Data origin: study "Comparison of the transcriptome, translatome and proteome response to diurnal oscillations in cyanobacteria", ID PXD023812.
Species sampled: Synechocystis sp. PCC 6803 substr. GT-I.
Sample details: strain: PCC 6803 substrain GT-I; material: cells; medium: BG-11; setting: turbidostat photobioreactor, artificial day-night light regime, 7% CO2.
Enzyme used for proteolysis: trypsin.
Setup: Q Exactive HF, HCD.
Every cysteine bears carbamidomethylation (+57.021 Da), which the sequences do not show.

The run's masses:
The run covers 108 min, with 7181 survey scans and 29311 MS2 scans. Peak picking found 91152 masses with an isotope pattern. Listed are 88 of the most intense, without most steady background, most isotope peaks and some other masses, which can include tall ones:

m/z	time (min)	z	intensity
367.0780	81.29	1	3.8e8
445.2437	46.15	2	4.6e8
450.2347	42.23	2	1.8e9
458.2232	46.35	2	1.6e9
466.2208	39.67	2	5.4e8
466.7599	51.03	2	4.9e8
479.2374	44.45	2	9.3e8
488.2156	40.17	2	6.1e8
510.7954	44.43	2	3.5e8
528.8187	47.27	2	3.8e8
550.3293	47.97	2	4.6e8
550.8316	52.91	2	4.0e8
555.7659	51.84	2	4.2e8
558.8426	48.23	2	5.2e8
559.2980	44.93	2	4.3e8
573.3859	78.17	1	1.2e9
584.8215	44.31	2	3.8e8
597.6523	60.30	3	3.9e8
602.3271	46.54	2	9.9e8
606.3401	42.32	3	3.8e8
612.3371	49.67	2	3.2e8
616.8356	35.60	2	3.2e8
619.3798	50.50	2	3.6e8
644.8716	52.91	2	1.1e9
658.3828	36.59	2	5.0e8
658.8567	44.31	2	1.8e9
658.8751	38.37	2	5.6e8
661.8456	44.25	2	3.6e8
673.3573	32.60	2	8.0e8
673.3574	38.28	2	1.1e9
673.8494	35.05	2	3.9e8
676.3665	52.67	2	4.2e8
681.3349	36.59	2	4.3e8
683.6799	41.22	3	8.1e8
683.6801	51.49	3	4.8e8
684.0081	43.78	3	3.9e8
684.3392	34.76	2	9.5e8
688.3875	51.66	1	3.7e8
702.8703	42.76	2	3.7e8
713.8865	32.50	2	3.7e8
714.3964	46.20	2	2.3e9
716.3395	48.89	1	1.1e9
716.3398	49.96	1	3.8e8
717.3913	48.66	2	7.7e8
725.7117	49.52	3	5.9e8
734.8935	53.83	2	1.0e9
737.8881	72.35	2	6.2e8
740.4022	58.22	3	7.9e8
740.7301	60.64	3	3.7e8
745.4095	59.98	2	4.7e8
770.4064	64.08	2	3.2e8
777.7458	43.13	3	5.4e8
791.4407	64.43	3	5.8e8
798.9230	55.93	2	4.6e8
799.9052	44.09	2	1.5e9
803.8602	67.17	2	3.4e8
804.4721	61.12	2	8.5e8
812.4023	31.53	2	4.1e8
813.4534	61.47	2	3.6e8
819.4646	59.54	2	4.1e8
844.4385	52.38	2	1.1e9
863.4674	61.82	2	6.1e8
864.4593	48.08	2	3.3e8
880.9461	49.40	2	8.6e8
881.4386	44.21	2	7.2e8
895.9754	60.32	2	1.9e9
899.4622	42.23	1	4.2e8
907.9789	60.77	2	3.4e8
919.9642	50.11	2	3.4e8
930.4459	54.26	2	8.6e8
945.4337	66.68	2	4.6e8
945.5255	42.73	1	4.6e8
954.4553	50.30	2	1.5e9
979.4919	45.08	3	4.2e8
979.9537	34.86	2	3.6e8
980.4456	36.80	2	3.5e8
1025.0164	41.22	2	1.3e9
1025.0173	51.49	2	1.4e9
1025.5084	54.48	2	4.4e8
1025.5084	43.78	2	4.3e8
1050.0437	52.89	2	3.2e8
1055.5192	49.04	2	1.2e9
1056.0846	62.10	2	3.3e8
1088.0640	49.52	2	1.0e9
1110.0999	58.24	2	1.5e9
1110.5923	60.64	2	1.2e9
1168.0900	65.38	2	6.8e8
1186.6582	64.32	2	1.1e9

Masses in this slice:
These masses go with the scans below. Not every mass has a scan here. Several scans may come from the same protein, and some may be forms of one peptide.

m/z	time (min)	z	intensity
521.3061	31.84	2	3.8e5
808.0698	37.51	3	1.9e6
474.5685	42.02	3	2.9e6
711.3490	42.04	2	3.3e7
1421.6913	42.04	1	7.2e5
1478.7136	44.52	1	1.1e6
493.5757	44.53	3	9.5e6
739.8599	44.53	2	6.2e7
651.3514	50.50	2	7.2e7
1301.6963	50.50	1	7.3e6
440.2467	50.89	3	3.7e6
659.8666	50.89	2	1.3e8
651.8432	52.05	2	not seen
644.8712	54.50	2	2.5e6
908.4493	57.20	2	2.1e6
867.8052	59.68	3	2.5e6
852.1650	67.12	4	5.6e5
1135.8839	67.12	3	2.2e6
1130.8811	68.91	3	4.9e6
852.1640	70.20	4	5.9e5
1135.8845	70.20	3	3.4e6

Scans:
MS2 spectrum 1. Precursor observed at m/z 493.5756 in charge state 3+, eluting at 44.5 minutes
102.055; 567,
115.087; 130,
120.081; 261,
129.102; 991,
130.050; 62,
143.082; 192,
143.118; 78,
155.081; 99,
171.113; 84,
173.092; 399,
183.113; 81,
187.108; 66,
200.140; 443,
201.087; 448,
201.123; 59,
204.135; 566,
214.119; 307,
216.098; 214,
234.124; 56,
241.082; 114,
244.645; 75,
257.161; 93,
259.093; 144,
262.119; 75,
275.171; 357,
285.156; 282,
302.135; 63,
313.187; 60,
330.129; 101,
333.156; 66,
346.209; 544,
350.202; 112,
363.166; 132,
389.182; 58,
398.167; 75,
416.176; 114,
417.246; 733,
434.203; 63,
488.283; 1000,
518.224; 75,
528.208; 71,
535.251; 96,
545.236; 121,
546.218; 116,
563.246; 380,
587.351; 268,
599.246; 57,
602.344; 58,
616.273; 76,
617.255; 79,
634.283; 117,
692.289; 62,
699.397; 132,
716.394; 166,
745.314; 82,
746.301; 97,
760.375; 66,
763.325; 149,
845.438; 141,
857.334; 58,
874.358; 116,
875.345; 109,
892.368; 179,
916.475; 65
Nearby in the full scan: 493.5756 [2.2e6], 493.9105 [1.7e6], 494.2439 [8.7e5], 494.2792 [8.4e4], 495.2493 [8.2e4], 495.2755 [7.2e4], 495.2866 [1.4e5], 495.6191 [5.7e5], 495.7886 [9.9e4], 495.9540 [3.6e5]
Fragment assignments:
204.14 y2
275.17 y3
346.21 y4
417.25 y5
488.28 y6
244.65 y6++
587.35 y7
716.39 y8
845.44 y9
916.48 y10
201.09 b2
302.14 b3
416.18 b4
563.25 b5
634.28 b6
763.33 b7
892.37 b8
187.11 y2-NH3
257.16 y3-H2O
398.17 b4-H2O
545.24 b5-H2O
546.22 b5-NH3
616.27 b6-H2O
617.26 b6-NH3
745.31 b7-H2O
746.30 b7-NH3
874.36 b8-H2O
875.35 b8-NH3
173.09 a2
535.25 a5
115.09 internal AA-CO
143.08 internal AA
143.12 internal VA-CO
171.11 internal VA
200.14 internal AK
214.12 internal AAA
216.10 internal TN
234.12 internal NF-CO
241.08 internal EE-H2O
259.09 internal EE
262.12 internal NF
285.16 internal AAAA
313.19 internal VAAA
330.13 internal AEE
333.16 internal NFA
363.17 internal TNF
434.20 internal TNFA
102.06 imm(E)
120.08 imm(F)
Hits:
1) AETNFAEEVAAAAKG - near certain

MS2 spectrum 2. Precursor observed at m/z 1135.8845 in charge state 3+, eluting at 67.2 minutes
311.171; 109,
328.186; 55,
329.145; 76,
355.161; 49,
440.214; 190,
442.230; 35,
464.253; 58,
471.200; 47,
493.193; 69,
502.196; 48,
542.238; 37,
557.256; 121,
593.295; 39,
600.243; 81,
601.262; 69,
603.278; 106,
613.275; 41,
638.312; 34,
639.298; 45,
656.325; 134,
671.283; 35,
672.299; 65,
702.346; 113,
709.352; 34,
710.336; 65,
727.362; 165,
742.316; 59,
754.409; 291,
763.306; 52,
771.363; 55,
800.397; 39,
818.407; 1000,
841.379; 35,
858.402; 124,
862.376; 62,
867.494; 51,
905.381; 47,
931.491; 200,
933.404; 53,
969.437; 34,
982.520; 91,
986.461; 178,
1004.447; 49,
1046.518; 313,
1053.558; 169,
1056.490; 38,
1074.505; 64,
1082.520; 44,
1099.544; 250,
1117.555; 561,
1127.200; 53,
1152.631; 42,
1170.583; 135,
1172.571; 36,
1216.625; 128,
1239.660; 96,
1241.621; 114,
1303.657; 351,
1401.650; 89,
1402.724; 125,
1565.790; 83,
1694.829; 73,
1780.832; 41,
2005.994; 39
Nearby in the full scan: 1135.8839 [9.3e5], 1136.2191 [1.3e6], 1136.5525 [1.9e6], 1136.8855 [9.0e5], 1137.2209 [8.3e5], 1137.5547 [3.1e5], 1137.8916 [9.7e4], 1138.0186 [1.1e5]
Fragment assignments:
464.25 y4
593.30 y5
818.41 y7
931.49 y8
1046.52 y9
1117.56 y10
1216.63 y11
1303.66 y12
1402.72 y13
1565.79 y14
1694.83 y15
328.19 b3
442.23 b4
557.26 b5
656.33 b6
727.36 b7
858.40 b8
986.46 b9
1099.54 b10
1170.58 b11
1241.62 b12
1401.65 b13
754.41 y7-CH4SO
800.40 y7-H2O
867.49 y8-CH4SO
982.52 y9-CH4SO
1053.56 y10-CH4SO
1152.63 y11-CH4SO
1239.66 y12-CH4SO
1074.51 y19-NH3++
638.31 b6-H2O
639.30 b6-NH3
709.35 b7-H2O
710.34 b7-NH3
841.38 b8-NH3
969.44 b9-NH3
1082.52 b10-NH3
311.17 internal PNV
329.15 internal VND
355.16 internal PQE
440.21 internal PNVE
471.20 internal CPNV
502.20 internal PQEM(ox)
601.26 internal PQEM(ox)V
603.28 internal PNVEY
672.30 internal PQEM(ox)VA
702.35 internal PNVEYV
Hits:
1) DLVNDVAMQIAACPNVEYVSVADIPQEM(ox)VAK - near certain

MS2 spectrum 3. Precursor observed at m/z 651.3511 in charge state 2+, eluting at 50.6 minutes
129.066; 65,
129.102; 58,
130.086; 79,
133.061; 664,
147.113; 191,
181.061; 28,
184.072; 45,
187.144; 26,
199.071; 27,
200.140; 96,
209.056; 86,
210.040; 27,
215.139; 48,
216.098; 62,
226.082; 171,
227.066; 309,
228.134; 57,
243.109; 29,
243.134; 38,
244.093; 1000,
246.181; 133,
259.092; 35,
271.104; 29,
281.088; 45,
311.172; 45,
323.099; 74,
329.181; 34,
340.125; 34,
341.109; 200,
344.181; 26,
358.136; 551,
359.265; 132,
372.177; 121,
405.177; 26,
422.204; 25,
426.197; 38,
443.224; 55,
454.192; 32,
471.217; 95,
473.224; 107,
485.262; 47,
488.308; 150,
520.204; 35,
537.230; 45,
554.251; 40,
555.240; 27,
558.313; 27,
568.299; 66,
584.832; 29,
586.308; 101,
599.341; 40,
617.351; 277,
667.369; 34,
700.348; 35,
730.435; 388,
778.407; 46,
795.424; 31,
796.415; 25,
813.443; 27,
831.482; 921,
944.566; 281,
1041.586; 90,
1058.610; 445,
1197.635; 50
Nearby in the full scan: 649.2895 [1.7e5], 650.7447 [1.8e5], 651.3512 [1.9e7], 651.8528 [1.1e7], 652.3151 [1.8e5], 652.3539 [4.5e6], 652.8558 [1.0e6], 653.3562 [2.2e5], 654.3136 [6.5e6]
Fragment assignments:
147.11 y1
246.18 y2
359.27 y3
488.31 y4
617.35 y5
730.44 y6
831.48 y7
944.57 y8
1058.61 y9
244.09 b2
358.14 b3
471.22 b4
129.10 y1-H2O
130.09 y1-NH3
599.34 y5-H2O
1041.59 y9-NH3
584.83 y10-H2O++
226.08 b2-H2O
227.07 b2-NH3
340.13 b3-H2O
341.11 b3-NH3
454.19 b4-NH3
555.24 b5-NH3
216.10 a2
443.22 a4
187.14 internal LT-CO
200.14 internal NL-CO
215.14 internal LT
228.13 internal NL
243.11 internal QN
243.13 internal IE
259.09 internal EE
311.17 internal NLT-H2O
329.18 internal NLT
344.18 internal TIE
372.18 internal IEE
473.22 internal TIEE
485.26 internal IEEL
Hits:
1) DQNLTIEELVK - near certain

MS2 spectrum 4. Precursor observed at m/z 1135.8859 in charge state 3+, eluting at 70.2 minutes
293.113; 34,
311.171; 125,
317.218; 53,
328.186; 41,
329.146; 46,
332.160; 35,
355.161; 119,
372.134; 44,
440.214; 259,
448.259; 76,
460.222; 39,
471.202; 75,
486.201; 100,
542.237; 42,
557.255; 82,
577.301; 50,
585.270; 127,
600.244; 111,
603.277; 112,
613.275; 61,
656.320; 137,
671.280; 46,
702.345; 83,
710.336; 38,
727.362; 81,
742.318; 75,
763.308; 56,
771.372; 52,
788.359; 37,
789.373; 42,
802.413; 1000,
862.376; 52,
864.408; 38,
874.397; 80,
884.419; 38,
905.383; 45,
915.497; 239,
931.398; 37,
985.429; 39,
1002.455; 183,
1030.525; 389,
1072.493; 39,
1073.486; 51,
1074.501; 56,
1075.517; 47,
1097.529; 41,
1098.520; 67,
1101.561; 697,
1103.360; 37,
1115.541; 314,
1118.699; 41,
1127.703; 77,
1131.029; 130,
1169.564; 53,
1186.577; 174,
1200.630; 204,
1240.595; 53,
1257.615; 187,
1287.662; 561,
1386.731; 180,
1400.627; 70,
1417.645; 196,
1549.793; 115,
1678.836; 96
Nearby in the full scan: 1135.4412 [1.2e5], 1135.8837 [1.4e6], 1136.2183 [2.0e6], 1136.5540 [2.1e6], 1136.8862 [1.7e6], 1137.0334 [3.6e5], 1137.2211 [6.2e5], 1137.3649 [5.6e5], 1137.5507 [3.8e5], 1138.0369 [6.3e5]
Same precursor as scan 2, but 3 min later. A modification may sit on another residue here, which would move the fragments between the two sites. Shared peaks include scan 2's b3, b5, b6 and b7.
Fragment assignments:
317.22 y3
448.26 y4
577.30 y5
802.41 y7
915.50 y8
1030.53 y9
1101.56 y10
1200.63 y11
1287.66 y12
1386.73 y13
1549.79 y14
1678.84 y15
328.19 b3
557.26 b5
656.32 b6
727.36 b7
874.40 b8
1002.46 b9
1115.54 b10
1186.58 b11
1257.62 b12
1417.65 b13
710.34 b7-NH3
985.43 b9-NH3
1097.53 b10-H2O
1098.52 b10-NH3
1240.60 b12-NH3
1400.63 b13-NH3
293.11 internal EY
311.17 internal PNV
329.15 internal VND
355.16 internal PQE
372.13 internal CPN
440.21 internal PNVE
460.22 internal AM(ox)QI
471.20 internal CPNV
486.20 internal PQEM
585.27 internal PQEMV
603.28 internal PNVEY
702.35 internal PNVEYV
Hits:
1) DLVNDVAM(ox)QIAACPNVEYVSVADIPQEMVAK - near certain

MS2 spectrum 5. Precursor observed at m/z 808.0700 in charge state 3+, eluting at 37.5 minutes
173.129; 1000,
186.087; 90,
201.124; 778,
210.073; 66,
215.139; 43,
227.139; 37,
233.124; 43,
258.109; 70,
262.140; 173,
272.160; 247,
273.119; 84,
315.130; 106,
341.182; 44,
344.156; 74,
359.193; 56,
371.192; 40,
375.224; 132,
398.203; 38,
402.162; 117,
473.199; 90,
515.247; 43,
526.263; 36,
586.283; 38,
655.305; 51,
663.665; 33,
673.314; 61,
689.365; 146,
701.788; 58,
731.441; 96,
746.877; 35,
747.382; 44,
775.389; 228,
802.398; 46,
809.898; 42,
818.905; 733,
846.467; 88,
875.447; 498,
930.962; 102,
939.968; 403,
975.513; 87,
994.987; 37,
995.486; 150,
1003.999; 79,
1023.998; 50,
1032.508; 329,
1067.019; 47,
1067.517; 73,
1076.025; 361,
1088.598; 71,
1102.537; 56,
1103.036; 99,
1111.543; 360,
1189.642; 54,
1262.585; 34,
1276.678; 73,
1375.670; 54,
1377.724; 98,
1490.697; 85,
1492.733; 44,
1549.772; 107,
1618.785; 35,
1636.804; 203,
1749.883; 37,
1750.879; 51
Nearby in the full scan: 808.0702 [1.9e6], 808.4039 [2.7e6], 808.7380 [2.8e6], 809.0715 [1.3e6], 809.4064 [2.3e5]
Fragment assignments:
262.14 y2
375.22 y3
731.44 y6
846.47 y7
975.51 y8
1088.60 y9
1189.64 y10
1276.68 y11
1377.72 y12
689.37 y12++
746.88 y13++
1549.77 y14
775.39 y14++
1636.80 y15
818.91 y15++
1749.88 y16
875.45 y16++
939.97 y17++
1004.00 y18++
1032.51 y19++
1076.03 y20++
1111.54 y21++
201.12 b2
272.16 b3
359.19 b4
673.31 b7
1618.79 y15-H2O
809.90 y15-H2O++
930.96 y17-H2O++
994.99 y18-H2O++
995.49 y18-NH3++
1024.00 y19-NH3++
1067.02 y20-H2O++
1067.52 y20-NH3++
1102.54 y21-H2O++
1103.04 y21-NH3++
341.18 b4-H2O
398.20 b5-H2O
526.26 b6-H2O
655.31 b7-H2O
173.13 a2
802.40 parent-NH3+++
186.09 internal GQ
215.14 internal TL
258.11 internal QE
273.12 internal SGQ
315.13 internal GQE
344.16 internal ASGQ
371.19 internal QEI
402.16 internal SGQE
747.38 y13++ isotope
1750.88 y16 isotope
Hits:
1) SLASGQEISGDTSTLEDRTVLDK - near certain

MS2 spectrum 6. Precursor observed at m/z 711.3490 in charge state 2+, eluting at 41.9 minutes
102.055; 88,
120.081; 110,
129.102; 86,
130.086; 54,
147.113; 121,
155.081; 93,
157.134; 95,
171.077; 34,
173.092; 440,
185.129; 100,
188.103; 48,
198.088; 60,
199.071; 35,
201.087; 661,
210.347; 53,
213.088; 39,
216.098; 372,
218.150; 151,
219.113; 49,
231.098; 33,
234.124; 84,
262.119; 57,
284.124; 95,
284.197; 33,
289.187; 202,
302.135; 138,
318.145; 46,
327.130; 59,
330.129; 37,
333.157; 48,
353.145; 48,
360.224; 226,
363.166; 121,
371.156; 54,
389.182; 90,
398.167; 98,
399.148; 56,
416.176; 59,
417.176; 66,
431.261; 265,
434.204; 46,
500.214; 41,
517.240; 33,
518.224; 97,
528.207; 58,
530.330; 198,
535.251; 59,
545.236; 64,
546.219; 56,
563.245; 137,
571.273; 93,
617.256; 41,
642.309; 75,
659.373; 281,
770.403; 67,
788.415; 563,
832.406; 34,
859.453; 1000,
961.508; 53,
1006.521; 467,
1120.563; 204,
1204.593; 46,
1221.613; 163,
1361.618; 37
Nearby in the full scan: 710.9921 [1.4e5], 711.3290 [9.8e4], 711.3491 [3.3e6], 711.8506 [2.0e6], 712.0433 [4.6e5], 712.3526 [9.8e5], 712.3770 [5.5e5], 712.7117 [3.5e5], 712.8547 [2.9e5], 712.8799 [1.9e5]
Compared with scan 1, the neutral mass is about 57.02 Da lighter. The peaks in common include that scan's b2, b3, b4 and b5. Moved by the same mass: that scan's y2 to 147.11 (y1 here), y3 to 218.15 (y2 here), y4 to 289.19 (y3 here), y5 to 360.22 (y4 here), y6 to 431.26 (y5 here).
Fragment assignments:
147.11 y1
218.15 y2
289.19 y3
360.22 y4
431.26 y5
530.33 y6
659.37 y7
788.42 y8
859.45 y9
1006.52 y10
1120.56 y11
1221.61 y12
201.09 b2
302.14 b3
416.18 b4
563.25 b5
129.10 y1-H2O
130.09 y1-NH3
770.40 y8-H2O
1204.59 y12-NH3
284.12 b3-H2O
398.17 b4-H2O
399.15 b4-NH3
545.24 b5-H2O
546.22 b5-NH3
617.26 b6-NH3
173.09 a2
535.25 a5
188.10 internal TN-CO
198.09 internal TN-H2O
213.09 internal ET-H2O
216.10 internal TN
219.11 internal FA
231.10 internal ET
234.12 internal NF-CO
262.12 internal NF
330.13 internal AEE
333.16 internal NFA
363.17 internal TNF
434.20 internal TNFA
102.06 imm(E)
120.08 imm(F)
Hits:
1) AETNFAEEVAAAAK - near certain

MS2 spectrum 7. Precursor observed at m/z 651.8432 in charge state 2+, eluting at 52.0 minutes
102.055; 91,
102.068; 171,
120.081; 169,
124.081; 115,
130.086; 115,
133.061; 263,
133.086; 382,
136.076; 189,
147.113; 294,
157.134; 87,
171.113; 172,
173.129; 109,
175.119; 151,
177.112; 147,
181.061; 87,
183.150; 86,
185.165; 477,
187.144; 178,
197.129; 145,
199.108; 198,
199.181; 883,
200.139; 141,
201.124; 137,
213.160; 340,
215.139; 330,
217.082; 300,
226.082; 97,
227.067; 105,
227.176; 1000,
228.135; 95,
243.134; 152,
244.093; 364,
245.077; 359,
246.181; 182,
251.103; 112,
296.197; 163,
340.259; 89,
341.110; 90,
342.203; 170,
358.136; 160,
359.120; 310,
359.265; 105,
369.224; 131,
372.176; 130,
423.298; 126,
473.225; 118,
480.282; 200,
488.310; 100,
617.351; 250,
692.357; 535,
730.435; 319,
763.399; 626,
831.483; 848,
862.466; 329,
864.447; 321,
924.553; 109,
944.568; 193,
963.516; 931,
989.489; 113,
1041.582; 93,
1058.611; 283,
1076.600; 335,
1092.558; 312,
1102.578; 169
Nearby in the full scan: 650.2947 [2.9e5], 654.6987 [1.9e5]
Against scan 3, the neutral mass is about 0.98 Da heavier. The peaks in common include scan 3's y1, y2, y3, y4, y5, y6, y7 and y8. Moved by the same mass: that scan's b3 to 359.12.
Fragment assignments:
147.11 y1
246.18 y2
359.27 y3
488.31 y4
617.35 y5
730.44 y6
831.48 y7
944.57 y8
244.09 b2
359.12 b3
130.09 y1-NH3
1041.58 y9-H2O
226.08 b2-H2O
227.07 b2-NH3
341.11 b3-H2O
342.20 internal ELV
372.18 internal IEE
473.23 internal TIEE
102.06 imm(E)
Hits:
1) DQN(deam)LTIEELVK - toss-up
2) DQ(deam)NLTIEELVK - long shot

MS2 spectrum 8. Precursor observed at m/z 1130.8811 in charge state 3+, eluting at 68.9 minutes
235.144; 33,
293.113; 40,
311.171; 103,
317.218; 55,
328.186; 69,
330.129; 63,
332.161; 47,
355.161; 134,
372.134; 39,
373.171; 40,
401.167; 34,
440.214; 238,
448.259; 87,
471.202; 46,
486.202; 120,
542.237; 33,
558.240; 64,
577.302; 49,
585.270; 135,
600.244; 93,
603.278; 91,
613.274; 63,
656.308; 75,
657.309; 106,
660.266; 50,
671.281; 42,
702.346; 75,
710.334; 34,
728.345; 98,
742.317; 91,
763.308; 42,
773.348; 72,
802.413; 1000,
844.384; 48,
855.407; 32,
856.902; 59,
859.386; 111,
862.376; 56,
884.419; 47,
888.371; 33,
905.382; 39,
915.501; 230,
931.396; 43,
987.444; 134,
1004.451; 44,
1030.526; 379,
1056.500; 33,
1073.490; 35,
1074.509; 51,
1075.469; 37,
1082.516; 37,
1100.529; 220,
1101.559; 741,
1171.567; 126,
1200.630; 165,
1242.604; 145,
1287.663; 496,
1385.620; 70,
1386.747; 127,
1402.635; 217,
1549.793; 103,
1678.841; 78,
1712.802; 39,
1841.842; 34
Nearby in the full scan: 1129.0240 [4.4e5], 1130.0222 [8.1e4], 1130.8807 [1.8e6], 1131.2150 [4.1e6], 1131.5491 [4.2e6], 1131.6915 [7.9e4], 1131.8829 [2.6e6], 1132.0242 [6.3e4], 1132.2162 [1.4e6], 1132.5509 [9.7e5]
Relative to scan 4, this peptide measures about 15.01 Da lighter. Recurring here: that scan's y7, y8, y9, y10, y11, y12, y14 and y15. Moved by the same mass: that scan's b8 to 859.39, b9 to 987.44, b10 to 1100.53, b11 to 1171.57, b12 to 1242.60.
Fragment assignments:
317.22 y3
448.26 y4
577.30 y5
802.41 y7
915.50 y8
1030.53 y9
1101.56 y10
1200.63 y11
1287.66 y12
1549.79 y14
1678.84 y15
328.19 b3
558.24 b5
657.31 b6
728.35 b7
859.39 b8
987.44 b9
1100.53 b10
1171.57 b11
1242.60 b12
1402.64 b13
1712.80 b16
1841.84 b17
710.33 b7-H2O
1082.52 b10-H2O
1385.62 b13-NH3
293.11 internal EY
311.17 internal PNV
330.13 internal VN(deam)D
355.16 internal PQE
372.13 internal CPN
373.17 internal SVAD
401.17 internal N(deam)DVA
440.21 internal PNVE
471.20 internal CPNV
486.20 internal PQEM
585.27 internal PQEMV
603.28 internal PNVEY
656.31 internal PQEMVA
702.35 internal PNVEYV
Hits:
1) DLVN(deam)DVAMQIAACPNVEYVSVADIPQEMVAK - very likely

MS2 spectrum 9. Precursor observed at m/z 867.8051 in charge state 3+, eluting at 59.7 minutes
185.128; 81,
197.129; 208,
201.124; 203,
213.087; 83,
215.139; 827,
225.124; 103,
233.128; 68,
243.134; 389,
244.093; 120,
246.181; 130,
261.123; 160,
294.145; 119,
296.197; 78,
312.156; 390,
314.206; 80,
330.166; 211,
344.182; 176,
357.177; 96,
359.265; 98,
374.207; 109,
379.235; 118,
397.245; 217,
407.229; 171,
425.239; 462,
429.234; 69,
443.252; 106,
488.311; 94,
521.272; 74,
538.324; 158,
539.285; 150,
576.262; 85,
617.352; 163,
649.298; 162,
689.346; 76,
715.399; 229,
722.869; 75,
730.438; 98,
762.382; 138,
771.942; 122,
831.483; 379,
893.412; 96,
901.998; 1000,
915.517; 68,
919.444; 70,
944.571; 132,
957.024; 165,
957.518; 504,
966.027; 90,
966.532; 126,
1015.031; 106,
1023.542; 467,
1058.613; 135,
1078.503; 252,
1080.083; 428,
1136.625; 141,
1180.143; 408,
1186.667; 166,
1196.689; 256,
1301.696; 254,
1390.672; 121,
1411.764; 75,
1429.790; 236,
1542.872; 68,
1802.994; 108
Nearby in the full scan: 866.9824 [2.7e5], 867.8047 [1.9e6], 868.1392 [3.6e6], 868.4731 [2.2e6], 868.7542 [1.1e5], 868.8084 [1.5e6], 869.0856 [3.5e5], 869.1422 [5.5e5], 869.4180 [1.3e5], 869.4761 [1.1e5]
Compared with scan 3, the neutral mass is about 1299.71 Da heavier. The peaks in common include that scan's y2, y3, y4, y5, y6, y7, y8 and y9.
Fragment assignments:
246.18 y2
359.27 y3
488.31 y4
617.35 y5
730.44 y6
831.48 y7
944.57 y8
1058.61 y9
1186.67 y10
1301.70 y11
1429.79 y12
715.40 y12++
1542.87 y13
771.94 y13++
1802.99 y15
902.00 y15++
966.03 y16++
1023.54 y17++
1080.08 y18++
1136.63 y19++
1180.14 y20++
243.13 b2
330.17 b3
443.25 b4
957.02 y16-H2O++
957.52 y16-NH3++
1015.03 y17-NH3++
225.12 b2-H2O
312.16 b3-H2O
425.24 b4-H2O
538.32 b5-H2O
215.14 a2
201.12 internal LS
233.13 internal PY-CO
244.09 internal DQ
261.12 internal PY
296.20 internal LSL-H2O
314.21 internal LSL
344.18 internal TIE
357.18 internal LDQ
374.21 internal PYI
429.23 internal SLLD
966.53 y16++ isotope
Hits:
1) ELSLLDQPYIKDQNLTIEELVK - near certain

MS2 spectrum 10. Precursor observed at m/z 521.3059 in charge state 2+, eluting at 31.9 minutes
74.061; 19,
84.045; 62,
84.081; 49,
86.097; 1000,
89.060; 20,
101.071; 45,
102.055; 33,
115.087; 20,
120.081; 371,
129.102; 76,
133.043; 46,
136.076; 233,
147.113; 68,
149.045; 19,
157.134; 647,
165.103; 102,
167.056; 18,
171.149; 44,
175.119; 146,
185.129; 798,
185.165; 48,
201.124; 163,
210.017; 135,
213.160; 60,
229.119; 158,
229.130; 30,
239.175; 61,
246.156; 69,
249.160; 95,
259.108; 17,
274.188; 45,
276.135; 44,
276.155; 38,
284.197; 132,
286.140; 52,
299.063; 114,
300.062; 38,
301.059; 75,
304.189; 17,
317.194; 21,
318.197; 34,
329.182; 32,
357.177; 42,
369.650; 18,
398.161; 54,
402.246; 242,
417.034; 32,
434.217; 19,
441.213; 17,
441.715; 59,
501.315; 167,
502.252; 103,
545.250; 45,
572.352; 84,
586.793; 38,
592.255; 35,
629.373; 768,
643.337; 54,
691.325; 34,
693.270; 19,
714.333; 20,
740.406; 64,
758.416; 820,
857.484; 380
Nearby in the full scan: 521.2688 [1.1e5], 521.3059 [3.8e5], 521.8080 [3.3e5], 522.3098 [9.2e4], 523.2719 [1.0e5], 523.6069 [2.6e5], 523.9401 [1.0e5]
Fragment assignments:
175.12 y1
246.16 y2
402.25 y4
501.32 y5
572.35 y6
629.37 y7
758.42 y8
857.48 y9
185.13 b2
284.20 b3
229.13 y2-NH3
740.41 y8-H2O
157.13 a2
185.17 internal LV-CO
201.12 internal VE-CO
213.16 internal LV
229.12 internal VE
286.14 internal VEG
357.18 internal VEGA
84.05 imm(E-H2O)
86.10 imm(L/I)
102.06 imm(E)
Hits:
1) ALVEGAVGVAR - near certain

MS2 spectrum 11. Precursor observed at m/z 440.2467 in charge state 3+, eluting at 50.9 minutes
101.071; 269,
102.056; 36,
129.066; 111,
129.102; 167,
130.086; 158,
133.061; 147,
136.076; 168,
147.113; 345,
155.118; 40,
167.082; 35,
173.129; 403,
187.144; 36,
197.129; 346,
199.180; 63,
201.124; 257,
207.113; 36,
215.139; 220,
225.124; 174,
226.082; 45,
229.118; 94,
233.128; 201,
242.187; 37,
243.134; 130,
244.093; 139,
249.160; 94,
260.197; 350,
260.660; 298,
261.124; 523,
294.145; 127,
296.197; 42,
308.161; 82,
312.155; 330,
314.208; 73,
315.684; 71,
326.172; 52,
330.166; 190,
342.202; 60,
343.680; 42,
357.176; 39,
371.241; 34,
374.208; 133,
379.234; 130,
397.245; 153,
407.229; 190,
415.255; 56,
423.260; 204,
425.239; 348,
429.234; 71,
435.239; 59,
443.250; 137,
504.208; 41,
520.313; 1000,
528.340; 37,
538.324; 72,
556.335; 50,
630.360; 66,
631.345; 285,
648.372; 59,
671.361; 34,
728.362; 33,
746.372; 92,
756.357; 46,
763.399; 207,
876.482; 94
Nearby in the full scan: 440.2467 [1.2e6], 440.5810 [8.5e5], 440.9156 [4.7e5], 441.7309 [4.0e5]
Compared with scan 9, this peptide measures about 1282.68 Da lighter. The peaks in common include that scan's b2, b3 and b4. Moved by the same mass, divided by the ion's charge: scan 9's y12 to 147.11 (y1 here), y13 to 260.20 (y2 here), y15 to 520.31 (y4 here), y15++ to 260.66 (y4++ here).
Fragment assignments:
147.11 y1
260.20 y2
423.26 y3
520.31 y4
260.66 y4++
648.37 y5
763.40 y6
876.48 y7
243.13 b2
330.17 b3
443.25 b4
556.34 b5
671.36 b6
129.10 y1-H2O
130.09 y1-NH3
242.19 y2-H2O
631.35 y5-NH3
746.37 y6-NH3
225.12 b2-H2O
312.16 b3-H2O
425.24 b4-H2O
538.32 b5-H2O
102.06 a1
215.14 a2
415.26 a4
528.34 a5
173.13 internal LS-CO
201.12 internal LS
229.12 internal LD
233.13 internal PY-CO
244.09 internal DQ
261.12 internal PY
296.20 internal LSL-H2O
314.21 internal LSL
342.20 internal LLD
357.18 internal LDQ
374.21 internal PYI
429.23 internal SLLD
504.21 internal DQPY
101.07 imm(Q)
136.08 imm(Y)
Hits:
1) ELSLLDQPYIK - near certain

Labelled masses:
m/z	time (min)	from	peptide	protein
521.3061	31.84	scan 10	ALVEGAVGVAR	ycf48
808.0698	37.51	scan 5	SLASGQEISGDTSTLEDRTVLDK	acsA
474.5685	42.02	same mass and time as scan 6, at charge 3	AETNFAEEVAAAAK	tsf
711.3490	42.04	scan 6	AETNFAEEVAAAAK	tsf
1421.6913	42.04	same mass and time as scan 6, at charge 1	AETNFAEEVAAAAK	tsf
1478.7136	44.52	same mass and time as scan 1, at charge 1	AETNFAEEVAAAAKG	tsf
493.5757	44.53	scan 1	AETNFAEEVAAAAKG	tsf
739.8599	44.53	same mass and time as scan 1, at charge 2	AETNFAEEVAAAAKG	tsf
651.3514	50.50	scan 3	DQNLTIEELVK	tsf
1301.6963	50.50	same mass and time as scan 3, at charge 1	DQNLTIEELVK	tsf
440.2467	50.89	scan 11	ELSLLDQPYIK	tsf
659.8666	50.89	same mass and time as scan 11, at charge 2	ELSLLDQPYIK	tsf
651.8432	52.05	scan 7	DQN(deam)LTIEELVK (site uncertain)	tsf
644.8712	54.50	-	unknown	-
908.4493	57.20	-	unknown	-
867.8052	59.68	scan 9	ELSLLDQPYIKDQNLTIEELVK	tsf
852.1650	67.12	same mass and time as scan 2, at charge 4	DLVNDVAMQIAACPNVEYVSVADIPQEM(ox)VAK	tsf
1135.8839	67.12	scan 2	DLVNDVAMQIAACPNVEYVSVADIPQEM(ox)VAK	tsf
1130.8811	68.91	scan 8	DLVN(deam)DVAMQIAACPNVEYVSVADIPQEMVAK	tsf
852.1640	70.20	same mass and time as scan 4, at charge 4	DLVNDVAM(ox)QIAACPNVEYVSVADIPQEMVAK	tsf
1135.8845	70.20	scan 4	DLVNDVAM(ox)QIAACPNVEYVSVADIPQEMVAK	tsf

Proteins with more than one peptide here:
- Scans 1, 2, 3, 4, 6, 7, 8, 9 and 11: 6 peptides of Elongation factor Ts (tsf, P74070). These scans cover residues 93-123, 156-177 and 204-218 of its 218 residues.